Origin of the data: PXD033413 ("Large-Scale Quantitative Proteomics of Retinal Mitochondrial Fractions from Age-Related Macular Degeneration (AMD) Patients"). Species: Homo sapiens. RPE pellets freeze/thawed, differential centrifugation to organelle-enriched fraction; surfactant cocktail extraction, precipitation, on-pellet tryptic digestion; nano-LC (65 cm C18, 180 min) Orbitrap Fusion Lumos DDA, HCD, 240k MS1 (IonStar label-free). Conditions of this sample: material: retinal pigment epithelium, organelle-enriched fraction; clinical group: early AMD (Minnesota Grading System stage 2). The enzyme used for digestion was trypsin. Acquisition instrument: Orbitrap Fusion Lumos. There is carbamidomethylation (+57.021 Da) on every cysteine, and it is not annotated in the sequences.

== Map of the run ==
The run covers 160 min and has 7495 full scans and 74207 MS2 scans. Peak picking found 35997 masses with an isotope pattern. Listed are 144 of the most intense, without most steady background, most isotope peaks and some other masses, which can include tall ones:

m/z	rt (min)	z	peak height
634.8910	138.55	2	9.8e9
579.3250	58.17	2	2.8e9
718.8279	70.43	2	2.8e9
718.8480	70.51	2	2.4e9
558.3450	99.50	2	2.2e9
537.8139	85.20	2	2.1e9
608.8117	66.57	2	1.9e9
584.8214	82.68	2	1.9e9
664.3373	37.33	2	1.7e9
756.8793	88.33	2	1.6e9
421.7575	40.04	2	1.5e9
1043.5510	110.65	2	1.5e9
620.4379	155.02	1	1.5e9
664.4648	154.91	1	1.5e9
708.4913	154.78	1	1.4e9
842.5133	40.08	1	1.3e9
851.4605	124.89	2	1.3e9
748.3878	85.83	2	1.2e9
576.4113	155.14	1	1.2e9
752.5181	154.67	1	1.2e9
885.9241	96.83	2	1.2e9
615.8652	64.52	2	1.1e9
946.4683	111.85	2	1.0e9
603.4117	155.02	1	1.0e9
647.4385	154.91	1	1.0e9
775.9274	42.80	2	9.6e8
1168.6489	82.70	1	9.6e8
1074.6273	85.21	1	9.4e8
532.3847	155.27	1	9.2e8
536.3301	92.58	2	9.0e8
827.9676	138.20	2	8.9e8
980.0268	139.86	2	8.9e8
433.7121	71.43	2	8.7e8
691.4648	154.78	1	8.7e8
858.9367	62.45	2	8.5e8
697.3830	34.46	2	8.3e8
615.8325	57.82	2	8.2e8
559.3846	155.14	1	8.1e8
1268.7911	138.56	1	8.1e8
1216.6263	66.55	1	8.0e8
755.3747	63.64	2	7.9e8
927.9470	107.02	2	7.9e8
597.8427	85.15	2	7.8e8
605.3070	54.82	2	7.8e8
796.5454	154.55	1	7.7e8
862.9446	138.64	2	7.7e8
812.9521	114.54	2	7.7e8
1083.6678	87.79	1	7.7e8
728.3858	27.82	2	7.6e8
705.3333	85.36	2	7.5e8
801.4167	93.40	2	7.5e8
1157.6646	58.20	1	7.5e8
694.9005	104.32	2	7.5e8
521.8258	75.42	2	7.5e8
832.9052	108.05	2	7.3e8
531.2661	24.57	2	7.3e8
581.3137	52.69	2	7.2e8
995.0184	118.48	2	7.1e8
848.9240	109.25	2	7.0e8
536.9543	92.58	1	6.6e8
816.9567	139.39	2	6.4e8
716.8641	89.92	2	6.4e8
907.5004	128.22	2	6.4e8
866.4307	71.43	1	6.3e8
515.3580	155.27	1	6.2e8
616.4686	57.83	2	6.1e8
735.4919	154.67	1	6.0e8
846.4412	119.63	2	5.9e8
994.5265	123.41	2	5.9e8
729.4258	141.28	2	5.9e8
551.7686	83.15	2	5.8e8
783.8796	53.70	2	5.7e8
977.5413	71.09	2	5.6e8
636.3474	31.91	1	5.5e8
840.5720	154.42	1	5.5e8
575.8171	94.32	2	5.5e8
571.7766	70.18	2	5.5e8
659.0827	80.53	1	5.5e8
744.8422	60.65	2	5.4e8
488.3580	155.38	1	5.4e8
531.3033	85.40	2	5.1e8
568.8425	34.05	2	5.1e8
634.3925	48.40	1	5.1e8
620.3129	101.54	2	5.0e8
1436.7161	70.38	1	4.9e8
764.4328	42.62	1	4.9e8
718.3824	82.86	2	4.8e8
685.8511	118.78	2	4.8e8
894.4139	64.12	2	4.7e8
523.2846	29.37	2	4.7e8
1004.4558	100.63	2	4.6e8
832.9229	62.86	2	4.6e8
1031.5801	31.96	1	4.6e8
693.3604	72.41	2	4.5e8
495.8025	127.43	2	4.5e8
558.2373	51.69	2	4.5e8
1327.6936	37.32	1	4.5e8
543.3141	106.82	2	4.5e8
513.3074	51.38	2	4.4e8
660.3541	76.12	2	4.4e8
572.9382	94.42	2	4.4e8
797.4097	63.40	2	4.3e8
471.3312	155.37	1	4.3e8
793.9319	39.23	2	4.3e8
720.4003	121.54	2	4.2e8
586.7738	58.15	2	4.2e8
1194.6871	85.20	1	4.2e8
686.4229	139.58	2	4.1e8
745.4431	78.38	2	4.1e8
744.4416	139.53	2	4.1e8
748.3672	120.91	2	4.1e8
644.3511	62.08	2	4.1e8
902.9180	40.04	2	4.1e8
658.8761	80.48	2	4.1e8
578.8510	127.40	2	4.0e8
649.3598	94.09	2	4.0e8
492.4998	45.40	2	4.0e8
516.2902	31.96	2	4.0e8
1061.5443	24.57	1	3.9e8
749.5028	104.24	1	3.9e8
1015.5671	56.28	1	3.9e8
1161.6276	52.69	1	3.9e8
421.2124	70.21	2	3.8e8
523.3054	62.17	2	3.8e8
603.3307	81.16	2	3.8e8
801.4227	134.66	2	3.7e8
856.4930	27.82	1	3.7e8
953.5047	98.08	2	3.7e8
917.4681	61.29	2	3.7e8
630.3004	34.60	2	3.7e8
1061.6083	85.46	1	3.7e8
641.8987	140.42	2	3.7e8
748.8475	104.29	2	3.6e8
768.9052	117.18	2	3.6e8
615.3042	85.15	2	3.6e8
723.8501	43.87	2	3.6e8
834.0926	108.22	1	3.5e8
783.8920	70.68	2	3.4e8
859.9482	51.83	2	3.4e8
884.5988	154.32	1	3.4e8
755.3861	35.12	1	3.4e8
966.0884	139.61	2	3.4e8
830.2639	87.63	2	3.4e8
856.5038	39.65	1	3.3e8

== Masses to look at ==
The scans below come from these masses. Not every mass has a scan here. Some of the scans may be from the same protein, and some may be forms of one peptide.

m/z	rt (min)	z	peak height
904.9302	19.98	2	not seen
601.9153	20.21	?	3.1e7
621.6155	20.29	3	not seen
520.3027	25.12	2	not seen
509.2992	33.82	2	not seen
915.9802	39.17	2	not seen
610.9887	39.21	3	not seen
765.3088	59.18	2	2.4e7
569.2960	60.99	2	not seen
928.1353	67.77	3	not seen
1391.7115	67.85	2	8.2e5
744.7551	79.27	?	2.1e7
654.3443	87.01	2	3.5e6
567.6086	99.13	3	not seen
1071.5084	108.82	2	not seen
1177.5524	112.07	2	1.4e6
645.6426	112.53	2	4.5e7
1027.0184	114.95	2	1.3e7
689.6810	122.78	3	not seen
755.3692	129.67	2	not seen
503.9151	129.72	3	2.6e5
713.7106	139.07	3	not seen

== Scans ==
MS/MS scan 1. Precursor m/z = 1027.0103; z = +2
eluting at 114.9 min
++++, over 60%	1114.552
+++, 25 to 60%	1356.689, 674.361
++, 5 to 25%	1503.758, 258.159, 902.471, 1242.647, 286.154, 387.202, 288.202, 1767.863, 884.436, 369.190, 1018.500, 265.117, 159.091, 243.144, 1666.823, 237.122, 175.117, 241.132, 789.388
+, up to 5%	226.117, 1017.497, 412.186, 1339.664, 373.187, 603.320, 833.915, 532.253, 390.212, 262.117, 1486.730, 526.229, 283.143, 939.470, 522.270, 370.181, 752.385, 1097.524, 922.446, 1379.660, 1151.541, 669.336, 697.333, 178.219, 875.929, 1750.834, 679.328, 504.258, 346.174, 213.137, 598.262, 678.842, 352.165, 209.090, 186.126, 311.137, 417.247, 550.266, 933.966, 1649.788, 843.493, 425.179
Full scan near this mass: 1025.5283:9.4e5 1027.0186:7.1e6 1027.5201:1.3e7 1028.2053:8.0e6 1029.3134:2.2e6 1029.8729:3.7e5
Proposed peptides:
  WVTYFNKPDIDAWELR 99%
Source protein: Cytochrome c oxidase subunit 5A, mitochondrial (COX5A, P20674)
Fragment assignments:
- 159.091: imm W
- 175.117: y1
- 237.122: int TY-CO
- 243.144: int NK
- 258.159: a2
- 262.117: int FN
- 265.117: int TY
- 283.143: int YF-CO
- 286.154: b2
- 288.202: y2
- 311.137: int YF
- 369.190: b3-H2O
- 387.202: b3
- 390.212: int FNK
- 412.186: int TYF
- 417.247: y3
- 425.179: int YFN
- 522.270: a4
- 526.229: int TYFN
- 532.253: b4-H2O
- 550.266: b4
- 603.320: y4
- 669.336: a5
- 674.361: y5
- 678.842: y11++
- 679.328: b5-H2O
- 697.333: b5
- 752.385: y12++
- 789.388: y6
- 833.915: y13++
- 875.929: y14-NH3++
- 884.436: y14++
- 902.471: y7
- 922.446: b7-NH3
- 933.966: y15++
- 939.470: b7
- 1017.497: y8
- 1018.500: precursor-NH3++
- 1097.524: y9-NH3
- 1114.552: y9
- 1151.541: b9
- 1242.647: y10
- 1339.664: y11-NH3
- 1356.689: y11
- 1379.660: b11
- 1486.730: y12-NH3
- 1503.758: y12
- 1649.788: y13-NH3
- 1666.823: y13
- 1750.834: y14-NH3
- 1767.863: y14

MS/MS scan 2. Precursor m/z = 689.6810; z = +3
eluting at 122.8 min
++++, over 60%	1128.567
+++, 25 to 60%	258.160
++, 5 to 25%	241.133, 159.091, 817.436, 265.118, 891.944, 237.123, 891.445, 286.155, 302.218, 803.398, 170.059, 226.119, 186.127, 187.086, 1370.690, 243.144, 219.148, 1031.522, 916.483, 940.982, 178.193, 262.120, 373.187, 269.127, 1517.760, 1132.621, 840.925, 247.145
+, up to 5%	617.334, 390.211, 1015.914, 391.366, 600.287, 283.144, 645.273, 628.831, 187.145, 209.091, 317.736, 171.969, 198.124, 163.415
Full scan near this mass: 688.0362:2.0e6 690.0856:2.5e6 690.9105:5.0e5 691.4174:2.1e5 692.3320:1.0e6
Compared with scan 1, the neutral mass is about 14.02 Da heavier. Recurring here: that scan's b2. Shifted by that mass: scan 1's y2 to 302.218, y4 to 617.334, y6 to 803.398, y7 to 916.483, y8 to 1031.522.
Proposed peptides:
  WVTYFNKPDIDAWELR(me) 75%
  WVTYFNKPDIDAWE(me)LR 10%
  something else 15%
The doubt is over which residue is modified.
Source protein: Cytochrome c oxidase subunit 5A, mitochondrial (COX5A, P20674)
Fragment assignments for the leading candidate:
- 159.091: imm W
- 237.123: int TY-CO
- 243.144: int NK
- 258.160: a2
- 262.120: int FN
- 265.118: int TY
- 286.155: b2
- 302.218: y2
- 390.211: int FNK
- 617.334: y4
- 628.831: y10++
- 803.398: y6
- 840.925: y13++
- 891.445: y14++
- 891.944: y14++ iso1
- 916.483: y7
- 940.982: y15++
- 1031.522: y8
- 1128.567: y9
- 1370.690: y11
- 1517.760: y12

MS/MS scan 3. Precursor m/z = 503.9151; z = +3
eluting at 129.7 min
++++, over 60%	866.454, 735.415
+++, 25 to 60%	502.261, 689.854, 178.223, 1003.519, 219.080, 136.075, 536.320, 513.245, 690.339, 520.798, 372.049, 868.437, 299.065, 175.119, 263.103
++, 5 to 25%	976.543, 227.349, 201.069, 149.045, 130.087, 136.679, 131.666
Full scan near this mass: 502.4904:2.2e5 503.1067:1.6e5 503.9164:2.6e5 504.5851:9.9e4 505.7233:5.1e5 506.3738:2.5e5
Proposed peptides:
  MDFIHMAQFLTR 99%
Source protein: TBC1 domain family member 14 (TBC1D14, Q9P2M4)
Fragment assignments:
- 175.119: y1
- 219.080: a2
- 263.103: int DF
- 502.261: y8++
- 513.245: int DFIH
- 536.320: y4
- 689.854: y11++
- 735.415: y6
- 866.454: y7
- 1003.519: y8

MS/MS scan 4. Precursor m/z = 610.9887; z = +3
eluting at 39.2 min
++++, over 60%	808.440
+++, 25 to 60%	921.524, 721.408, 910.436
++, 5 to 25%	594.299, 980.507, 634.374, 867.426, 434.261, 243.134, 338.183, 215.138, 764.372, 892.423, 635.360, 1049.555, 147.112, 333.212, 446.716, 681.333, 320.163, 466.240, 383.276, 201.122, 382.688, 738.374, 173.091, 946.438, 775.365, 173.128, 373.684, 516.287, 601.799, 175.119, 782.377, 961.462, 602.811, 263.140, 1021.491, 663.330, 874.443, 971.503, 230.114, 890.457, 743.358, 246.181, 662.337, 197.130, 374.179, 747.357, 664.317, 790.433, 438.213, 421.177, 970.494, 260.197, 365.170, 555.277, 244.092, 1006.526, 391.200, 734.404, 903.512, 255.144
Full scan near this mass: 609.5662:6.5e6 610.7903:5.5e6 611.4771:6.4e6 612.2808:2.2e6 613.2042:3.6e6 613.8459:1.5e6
Proposed peptides:
  SLHQQSTQLSSSLTSVK 99%
Source protein: Prominin-1 (PROM1, O43490)
Fragment assignments:
- 147.112: y1
- 173.128: a2
- 197.130: int LT-H2O
- 201.122: b2
- 215.138: int LT
- 230.114: int TQ
- 246.181: y2
- 333.212: y3
- 338.183: b3
- 382.688: b7-H2O++
- 434.261: y4
- 446.716: b8-H2O++
- 466.240: b4
- 516.287: y10-H2O++
- 594.299: b5
- 634.374: y6
- 681.333: b6
- 721.408: y7
- 764.372: b7-H2O
- 782.377: b7
- 790.433: y8-H2O
- 808.440: y8
- 892.423: b8-H2O
- 903.512: y9-H2O
- 910.436: b8
- 921.524: y9

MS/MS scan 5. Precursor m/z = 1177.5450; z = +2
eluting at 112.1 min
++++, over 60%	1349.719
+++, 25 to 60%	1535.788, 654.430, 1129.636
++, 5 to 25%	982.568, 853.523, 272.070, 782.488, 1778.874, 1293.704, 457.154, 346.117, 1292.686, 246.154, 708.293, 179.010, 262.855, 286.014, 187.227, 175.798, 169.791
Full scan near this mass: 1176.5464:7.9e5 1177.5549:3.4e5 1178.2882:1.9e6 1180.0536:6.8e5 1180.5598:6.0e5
Proposed peptides:
  ECGQTDQWGYFEAQPVLVAR 99%
Source protein: Claudin-23 (CLDN23, Q96B33)
Fragment assignments:
- 246.154: y2
- 272.070: b2-H2O
- 346.117: int CGQ
- 457.154: b4-H2O
- 654.430: y6
- 782.488: y7
- 853.523: y8
- 982.568: y9
- 1129.636: y10
- 1292.686: y11
- 1349.719: y12
- 1535.788: y13
- 1778.874: y15

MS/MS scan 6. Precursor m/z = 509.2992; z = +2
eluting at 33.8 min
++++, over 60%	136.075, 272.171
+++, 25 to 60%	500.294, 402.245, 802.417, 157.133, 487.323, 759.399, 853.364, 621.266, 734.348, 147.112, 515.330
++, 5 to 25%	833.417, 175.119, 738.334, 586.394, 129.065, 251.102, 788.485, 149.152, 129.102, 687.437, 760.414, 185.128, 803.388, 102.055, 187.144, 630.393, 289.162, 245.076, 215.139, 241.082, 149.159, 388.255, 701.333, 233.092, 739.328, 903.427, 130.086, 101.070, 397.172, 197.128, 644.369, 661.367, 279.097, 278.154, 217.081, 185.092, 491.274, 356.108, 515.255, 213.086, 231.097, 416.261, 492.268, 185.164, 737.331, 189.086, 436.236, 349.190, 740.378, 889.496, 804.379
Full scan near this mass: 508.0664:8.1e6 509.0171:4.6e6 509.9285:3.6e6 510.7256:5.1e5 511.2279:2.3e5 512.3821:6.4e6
Proposed peptides:
  QTTTVVAGIK 99%
Source protein: Prominin-1 (PROM1, O43490)
Fragment assignments:
- 101.070: a1
- 129.102: y1-H2O
- 130.086: y1-NH3
- 147.112: y1
- 213.086: b2-NH3
- 388.255: y4
- 487.323: y5
- 500.294: precursor-H2O++
- 586.394: y6
- 687.437: y7
- 788.485: y8

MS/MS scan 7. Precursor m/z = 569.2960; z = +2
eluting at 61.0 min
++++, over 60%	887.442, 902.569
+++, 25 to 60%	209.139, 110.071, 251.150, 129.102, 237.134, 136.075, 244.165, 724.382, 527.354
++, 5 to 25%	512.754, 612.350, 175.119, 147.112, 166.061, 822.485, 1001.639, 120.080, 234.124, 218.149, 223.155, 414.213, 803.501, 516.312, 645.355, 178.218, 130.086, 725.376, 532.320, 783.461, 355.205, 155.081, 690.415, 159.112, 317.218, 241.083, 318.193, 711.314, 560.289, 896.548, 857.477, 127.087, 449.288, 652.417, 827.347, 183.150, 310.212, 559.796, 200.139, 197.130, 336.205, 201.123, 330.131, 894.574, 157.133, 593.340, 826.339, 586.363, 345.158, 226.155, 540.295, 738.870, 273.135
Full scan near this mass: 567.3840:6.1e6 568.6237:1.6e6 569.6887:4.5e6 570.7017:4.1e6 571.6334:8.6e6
Proposed peptides:
  LHYMFSALR 99%
Source protein: WASH complex subunit 4 (WASHC4, Q2M389)
Fragment assignments:
- 110.071: imm H
- 120.080: imm F
- 136.075: imm Y
- 175.119: y1
- 223.155: a2
- 251.150: b2
- 414.213: b3
- 512.754: y8++
- 560.289: precursor-H2O++
- 593.340: y5
- 724.382: y6
- 887.442: y7
Another precursor seems to contribute: HVVLYPLVAK (2+), giving y1 147.112, y2 218.149, b2 237.134, y3 317.218, b4 449.288, y5 527.354, b5 612.350, y6 690.415, y7 803.501, b7 822.485, y8 902.569, y9 1001.639

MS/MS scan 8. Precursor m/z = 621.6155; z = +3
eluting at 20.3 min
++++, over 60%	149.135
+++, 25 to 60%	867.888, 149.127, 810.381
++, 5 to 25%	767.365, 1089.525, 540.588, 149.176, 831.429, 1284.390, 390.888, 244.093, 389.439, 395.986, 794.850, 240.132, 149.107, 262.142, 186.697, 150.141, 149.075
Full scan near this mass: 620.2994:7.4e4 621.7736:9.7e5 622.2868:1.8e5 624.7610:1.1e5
Proposed peptides:
  GADSGEEKEEGINREDK 90%
Source protein: Protein PBDC1 (PBDC1, Q9BVG4)
Fragment assignments:
- 244.093: b3
- 262.142: y2
- 540.588: y14+++
- 810.381: y14++
- 831.429: y7
- 867.888: y15++
- 1089.525: y9

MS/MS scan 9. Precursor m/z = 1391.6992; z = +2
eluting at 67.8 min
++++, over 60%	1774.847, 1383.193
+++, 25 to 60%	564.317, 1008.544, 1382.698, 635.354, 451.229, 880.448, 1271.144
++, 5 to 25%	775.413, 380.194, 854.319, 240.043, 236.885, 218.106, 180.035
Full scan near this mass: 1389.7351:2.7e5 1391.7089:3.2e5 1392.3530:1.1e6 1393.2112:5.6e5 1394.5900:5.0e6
Proposed peptides:
  EIHALASASKPLASWTTQQGIQECR 90%
Source protein: Peroxisomal acyl-coenzyme A oxidase 3 (ACOX3, O15254)
Fragment assignments:
- 380.194: b3
- 451.229: b4
- 564.317: b5
- 635.354: b6
- 775.413: b8-H2O
- 880.448: b9
- 1008.544: b10
- 1382.698: precursor-H2O++
- 1383.193: precursor-NH3++
- 1774.847: y15

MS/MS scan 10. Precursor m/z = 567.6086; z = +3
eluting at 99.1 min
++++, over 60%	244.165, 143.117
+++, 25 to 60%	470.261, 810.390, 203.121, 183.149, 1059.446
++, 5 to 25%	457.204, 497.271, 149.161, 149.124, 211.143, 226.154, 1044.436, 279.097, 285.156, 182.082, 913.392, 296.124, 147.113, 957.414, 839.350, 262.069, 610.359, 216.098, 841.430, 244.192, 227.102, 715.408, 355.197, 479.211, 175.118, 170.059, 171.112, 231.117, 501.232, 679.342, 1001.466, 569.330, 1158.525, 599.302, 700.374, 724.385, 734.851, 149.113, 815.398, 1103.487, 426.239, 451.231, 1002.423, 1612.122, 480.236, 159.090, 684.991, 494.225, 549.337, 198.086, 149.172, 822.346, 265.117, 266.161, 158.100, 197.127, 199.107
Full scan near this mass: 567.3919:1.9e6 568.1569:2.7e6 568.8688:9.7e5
Proposed peptides:
  GINTLVTYDMVPEPK and an aluminium ion in place of three protons (+23.958 Da), position not fixed by the fragments 90%
Source protein: Cytochrome c oxidase subunit 5A, mitochondrial (COX5A, P20674)
Fragment assignments:
- 143.117: a2
- 147.113: y1
- 171.112: b2
- 226.154: y2-H2O
- 244.165: y2
- 285.156: b3
- 355.197: y3-H2O
- 470.261: y4
- 569.330: y5
- 700.374: y6
- 839.350: y7
- 1001.466: b9
- 1002.423: y8
- 1103.487: y9

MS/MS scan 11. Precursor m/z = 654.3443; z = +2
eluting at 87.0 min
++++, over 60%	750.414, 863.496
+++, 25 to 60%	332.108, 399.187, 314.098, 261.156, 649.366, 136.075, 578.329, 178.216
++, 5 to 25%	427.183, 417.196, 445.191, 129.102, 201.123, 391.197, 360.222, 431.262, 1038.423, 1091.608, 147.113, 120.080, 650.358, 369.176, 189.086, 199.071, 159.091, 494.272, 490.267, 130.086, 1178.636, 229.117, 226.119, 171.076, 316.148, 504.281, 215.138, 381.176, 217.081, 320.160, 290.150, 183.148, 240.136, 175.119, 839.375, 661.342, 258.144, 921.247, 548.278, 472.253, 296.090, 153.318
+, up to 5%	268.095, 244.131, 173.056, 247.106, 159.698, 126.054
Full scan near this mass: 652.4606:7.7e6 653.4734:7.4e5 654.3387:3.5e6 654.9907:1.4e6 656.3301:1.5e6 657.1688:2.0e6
Proposed peptides:
  ESDIITAFAVNK 99%
Source protein: DmX-like protein 1 (DMXL1, Q9Y485)
Fragment assignments:
- 120.080: imm F
- 129.102: y1-H2O
- 130.086: y1-NH3
- 147.113: y1
- 189.086: a2
- 199.071: b2-H2O
- 201.123: int DI-CO
- 215.138: int IT
- 217.081: b2
- 229.117: int DI
- 244.131: y2-NH3
- 261.156: y2
- 290.150: int AFA
- 314.098: b3-H2O
- 316.148: int SDI
- 320.160: int TAF
- 332.108: b3
- 360.222: y3
- 391.197: int TAFA
- 417.196: a4
- 427.183: b4-H2O
- 431.262: y4
- 445.191: b4
- 578.329: y5
- 649.366: y6
- 750.414: y7
- 863.496: y8
- 1091.608: y10
- 1178.636: y11

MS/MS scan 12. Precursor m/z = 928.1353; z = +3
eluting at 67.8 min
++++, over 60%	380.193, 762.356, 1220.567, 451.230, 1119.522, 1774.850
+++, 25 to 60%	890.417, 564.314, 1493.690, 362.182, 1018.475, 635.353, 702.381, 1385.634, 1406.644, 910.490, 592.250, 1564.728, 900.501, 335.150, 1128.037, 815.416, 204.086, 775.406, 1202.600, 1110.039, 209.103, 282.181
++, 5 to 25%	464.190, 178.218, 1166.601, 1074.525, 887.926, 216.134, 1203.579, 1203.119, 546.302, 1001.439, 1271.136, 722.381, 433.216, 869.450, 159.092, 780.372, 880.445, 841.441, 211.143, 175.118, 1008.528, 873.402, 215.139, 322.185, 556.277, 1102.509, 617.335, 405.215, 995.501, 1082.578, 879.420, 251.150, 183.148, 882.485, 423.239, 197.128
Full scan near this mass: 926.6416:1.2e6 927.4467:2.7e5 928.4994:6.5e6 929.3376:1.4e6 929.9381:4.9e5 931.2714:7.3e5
The same neutral mass as scan 9, at another charge and at about the same time. The peaks in common include scan 9's b3, b4, b5, b6, b9 and y15.
Proposed peptides:
  EIHALASASKPLASWTTQQGIQECR 99%
Source protein: Peroxisomal acyl-coenzyme A oxidase 3 (ACOX3, O15254)
Fragment assignments:
- 159.092: imm W
- 175.118: y1
- 183.148: int PL-CO
- 209.103: int HA
- 211.143: int PL
- 215.139: a2
- 216.134: int SK
- 251.150: int IH
- 282.181: int PLA
- 322.185: int IHA
- 335.150: y2
- 362.182: b3-H2O
- 380.193: b3
- 433.216: b4-H2O
- 451.230: b4
- 464.190: y3
- 546.302: b5-H2O
- 564.314: b5
- 592.250: y4
- 617.335: b6-H2O
- 635.353: b6
- 722.381: b7
- 762.356: y6
- 775.406: b8-H2O
- 873.402: y7-NH3
- 879.420: y15-NH3++
- 880.445: b9
- 887.926: y15++
- 890.417: y7
- 995.501: y17++
- 1001.439: y8-NH3
- 1018.475: y8
- 1074.525: y19++
- 1102.509: y9-NH3
- 1110.039: y20++
- 1119.522: y9
- 1166.601: y21++
- 1220.567: y10
- 1406.644: y11
- 1493.690: y12
- 1564.728: y13
- 1774.850: y15

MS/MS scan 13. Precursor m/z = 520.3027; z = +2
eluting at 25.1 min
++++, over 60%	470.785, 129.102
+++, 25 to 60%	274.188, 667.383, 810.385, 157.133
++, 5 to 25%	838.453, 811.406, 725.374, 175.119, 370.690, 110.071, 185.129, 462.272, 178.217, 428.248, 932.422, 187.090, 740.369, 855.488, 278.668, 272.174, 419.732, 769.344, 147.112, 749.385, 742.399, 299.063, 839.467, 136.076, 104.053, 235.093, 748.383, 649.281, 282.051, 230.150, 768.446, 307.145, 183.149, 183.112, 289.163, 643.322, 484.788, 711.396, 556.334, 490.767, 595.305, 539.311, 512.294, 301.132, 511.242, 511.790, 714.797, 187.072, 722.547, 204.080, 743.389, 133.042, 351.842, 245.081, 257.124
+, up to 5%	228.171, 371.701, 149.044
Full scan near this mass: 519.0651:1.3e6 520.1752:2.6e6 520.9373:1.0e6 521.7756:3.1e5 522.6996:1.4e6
Proposed peptides:
  AILGEQRPR 99%
Source protein: Ribosome quality control complex subunit TCF25 (TCF25, Q9BQ70)
Fragment assignments:
- 157.133: a2
- 175.119: y1
- 185.129: b2
- 272.174: y2
- 278.668: y4++
- 371.701: y6++
- 419.732: y7-NH3++
- 428.248: y7++
- 484.788: y8++
- 511.790: precursor-NH3++
- 512.294: precursor-NH3++ iso1
- 539.311: y4-NH3
- 556.334: y4
- 595.305: b6-NH3
- 725.374: y6-NH3
- 742.399: y6
- 768.446: b7
- 838.453: y7-NH3
- 855.488: y7

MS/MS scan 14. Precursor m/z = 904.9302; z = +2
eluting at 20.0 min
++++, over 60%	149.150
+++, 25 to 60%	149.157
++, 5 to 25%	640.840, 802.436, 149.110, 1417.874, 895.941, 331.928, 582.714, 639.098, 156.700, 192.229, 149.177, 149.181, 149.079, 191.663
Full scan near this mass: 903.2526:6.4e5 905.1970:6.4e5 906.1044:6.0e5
Proposed peptides:
  YYSDGQHRPPPAQHR 60%
  something else 40%
Source protein: Claudin-23 (CLDN23, Q96B33), if the peptide is right
Fragment assignments:
- 640.840: y11++
- 802.436: y7
- 895.941: precursor-H2O++

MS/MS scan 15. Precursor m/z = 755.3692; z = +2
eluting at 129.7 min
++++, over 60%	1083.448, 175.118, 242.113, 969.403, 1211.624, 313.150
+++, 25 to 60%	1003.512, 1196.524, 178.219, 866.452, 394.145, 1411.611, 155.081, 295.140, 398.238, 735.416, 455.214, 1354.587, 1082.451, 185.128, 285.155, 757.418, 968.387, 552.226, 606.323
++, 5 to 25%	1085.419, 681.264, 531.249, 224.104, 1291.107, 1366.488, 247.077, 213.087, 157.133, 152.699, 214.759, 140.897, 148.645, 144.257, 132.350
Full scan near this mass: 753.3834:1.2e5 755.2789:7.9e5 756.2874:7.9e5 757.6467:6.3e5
The same neutral mass as scan 3, at another charge and at about the same time. The peaks in common include scan 3's y1, y6, y7 and y8.
Proposed peptides:
  MDFIHMAQFLTR 99%
Source protein: TBC1 domain family member 14 (TBC1D14, Q9P2M4)
Fragment assignments:
- 175.118: y1
- 247.077: b2
- 394.145: b3
- 735.416: y6
- 866.452: y7
- 1003.512: y8

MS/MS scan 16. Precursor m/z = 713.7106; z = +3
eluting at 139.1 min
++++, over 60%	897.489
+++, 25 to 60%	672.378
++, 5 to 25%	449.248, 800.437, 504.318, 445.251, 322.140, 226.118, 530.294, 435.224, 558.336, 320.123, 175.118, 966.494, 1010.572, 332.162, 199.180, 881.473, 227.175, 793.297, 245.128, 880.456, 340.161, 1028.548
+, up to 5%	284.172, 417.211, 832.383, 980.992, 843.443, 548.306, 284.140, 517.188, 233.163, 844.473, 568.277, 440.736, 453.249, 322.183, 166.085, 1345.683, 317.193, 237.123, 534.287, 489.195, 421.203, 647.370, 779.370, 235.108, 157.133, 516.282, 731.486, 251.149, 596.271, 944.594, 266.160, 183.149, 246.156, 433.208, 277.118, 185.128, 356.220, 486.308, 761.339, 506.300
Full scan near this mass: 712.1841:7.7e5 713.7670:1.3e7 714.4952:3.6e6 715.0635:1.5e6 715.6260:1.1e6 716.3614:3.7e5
Proposed peptides:
  VSYALLFGDYLPQNIQAAR 99%
Source protein: Protein sel-1 homolog 1 (SEL1L, Q9UBV2)
Fragment assignments:
- 157.133: int AL-CO
- 175.118: y1
- 185.128: int AL
- 199.180: int LL-CO
- 226.118: int PQ
- 227.175: int LL
- 235.108: int YA
- 246.156: y2
- 317.193: y3
- 320.123: int FGD
- 322.140: int SYA
- 332.162: b3-H2O
- 340.161: int PQN
- 421.203: b4
- 433.208: int LFGD
- 435.224: int SYAL
- 440.736: y8-NH3++
- 445.251: y4
- 449.248: y8++
- 506.300: a5
- 516.282: b5-H2O
- 534.287: b5
- 558.336: y5
- 647.370: b6
- 672.378: y6
- 800.437: y7
- 880.456: y8-NH3
- 897.489: y8
- 966.494: b9
- 1010.572: y9
- 1345.683: y12

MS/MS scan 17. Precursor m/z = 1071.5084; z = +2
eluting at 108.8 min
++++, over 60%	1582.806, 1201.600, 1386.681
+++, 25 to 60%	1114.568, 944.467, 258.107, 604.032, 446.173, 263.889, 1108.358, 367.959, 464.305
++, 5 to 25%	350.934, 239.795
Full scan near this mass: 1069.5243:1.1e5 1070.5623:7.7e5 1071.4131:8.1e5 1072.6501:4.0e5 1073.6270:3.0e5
Proposed peptides:
  AADMGNPVGQSGLGMAYLYGR(me) 35%
  something else 65%
Source protein: Protein sel-1 homolog 1 (SEL1L, Q9UBV2), if the peptide is right
Fragment assignments:
- 258.107: b3
- 446.173: b5
- 944.467: y8
- 1114.568: y10
- 1201.600: y11
- 1386.681: y13
- 1582.806: y15

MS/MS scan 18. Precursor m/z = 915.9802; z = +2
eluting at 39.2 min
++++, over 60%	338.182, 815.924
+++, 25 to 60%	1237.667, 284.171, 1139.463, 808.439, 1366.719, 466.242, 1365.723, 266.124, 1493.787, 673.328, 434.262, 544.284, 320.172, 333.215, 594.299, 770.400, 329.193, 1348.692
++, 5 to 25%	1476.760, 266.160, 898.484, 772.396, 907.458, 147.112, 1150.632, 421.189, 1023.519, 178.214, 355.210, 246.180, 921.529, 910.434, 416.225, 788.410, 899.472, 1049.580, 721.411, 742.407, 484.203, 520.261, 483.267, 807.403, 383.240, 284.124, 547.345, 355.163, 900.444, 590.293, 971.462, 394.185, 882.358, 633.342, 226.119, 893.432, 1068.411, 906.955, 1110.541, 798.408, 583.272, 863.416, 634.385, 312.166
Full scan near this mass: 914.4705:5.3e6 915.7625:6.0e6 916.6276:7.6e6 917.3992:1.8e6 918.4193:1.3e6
The same neutral mass as scan 4, in a different charge state and at about the same time. Shared peaks include that scan's y1, y2, y3, y4, y6, y7, y8 and y9.
Proposed peptides:
  SLHQQSTQLSSSLTSVK 99%
Source protein: Prominin-1 (PROM1, O43490)
Fragment assignments:
- 147.112: y1
- 246.180: y2
- 320.172: b3-H2O
- 333.215: y3
- 338.182: b3
- 394.185: int HQQ
- 434.262: y4
- 466.242: b4
- 547.345: y5
- 590.293: b11-H2O++
- 594.299: b5
- 634.385: y6
- 721.411: y7
- 807.403: y15-NH3++
- 808.439: y8
- 815.924: y15++
- 907.458: precursor-NH3++
- 910.434: b8
- 921.529: y9
- 1023.519: b9
- 1049.580: y10
- 1110.541: b10
- 1150.632: y11
- 1237.667: y12
- 1348.692: y13-NH3
- 1365.723: y13
- 1366.719: y13 iso1
- 1476.760: y14-NH3
- 1493.787: y14
Another precursor seems to contribute: GAHGETEAEEGAPEGAEVPQGGEETSGAQQVEGASPGR (4+), giving b3 266.124, y3 329.193, y4 416.225, y6 544.284, y7 673.328, y8 772.396, b9 882.358, b12 1139.463

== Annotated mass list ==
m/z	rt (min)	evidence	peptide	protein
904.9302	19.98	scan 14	YYSDGQHRPPPAQHR (uncertain)	CLDN23, if the peptide is right
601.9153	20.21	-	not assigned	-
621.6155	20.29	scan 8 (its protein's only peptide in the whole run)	GADSGEEKEEGINREDK	PBDC1 (rests on one peptide)
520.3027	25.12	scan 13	AILGEQRPR	TCF25
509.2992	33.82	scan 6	QTTTVVAGIK	PROM1
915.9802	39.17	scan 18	SLHQQSTQLSSSLTSVK	PROM1
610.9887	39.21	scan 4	SLHQQSTQLSSSLTSVK	PROM1
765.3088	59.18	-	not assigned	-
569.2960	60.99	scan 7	LHYMFSALR	WASHC4
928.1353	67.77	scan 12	EIHALASASKPLASWTTQQGIQECR	ACOX3
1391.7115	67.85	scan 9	EIHALASASKPLASWTTQQGIQECR	ACOX3
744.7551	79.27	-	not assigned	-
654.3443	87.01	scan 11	ESDIITAFAVNK	DMXL1
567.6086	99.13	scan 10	GINTLVTYDMVPEPK plus an aluminium ion in place of three protons (+23.958 Da), site not determined	COX5A
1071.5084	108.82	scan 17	AADMGNPVGQSGLGMAYLYGR(me) (only a guess)	SEL1L, if the peptide is right
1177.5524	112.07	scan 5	ECGQTDQWGYFEAQPVLVAR	CLDN23
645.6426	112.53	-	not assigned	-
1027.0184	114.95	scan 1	WVTYFNKPDIDAWELR	COX5A
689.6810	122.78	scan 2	WVTYFNKPDIDAWELR(me) (site uncertain)	COX5A
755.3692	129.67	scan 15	MDFIHMAQFLTR	TBC1D14
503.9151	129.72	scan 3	MDFIHMAQFLTR	TBC1D14
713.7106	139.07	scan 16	VSYALLFGDYLPQNIQAAR	SEL1L

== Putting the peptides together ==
- Scans 1, 2 and 10: 2 peptides of Cytochrome c oxidase subunit 5A, mitochondrial (COX5A, P20674). These scans cover residues 56-71 and 73-87 of its 150 residues.
- Scans 4, 6 and 18: 2 peptides of Prominin-1 (PROM1, O43490). These scans cover residues 279-295 and 374-383 of its 865 residues.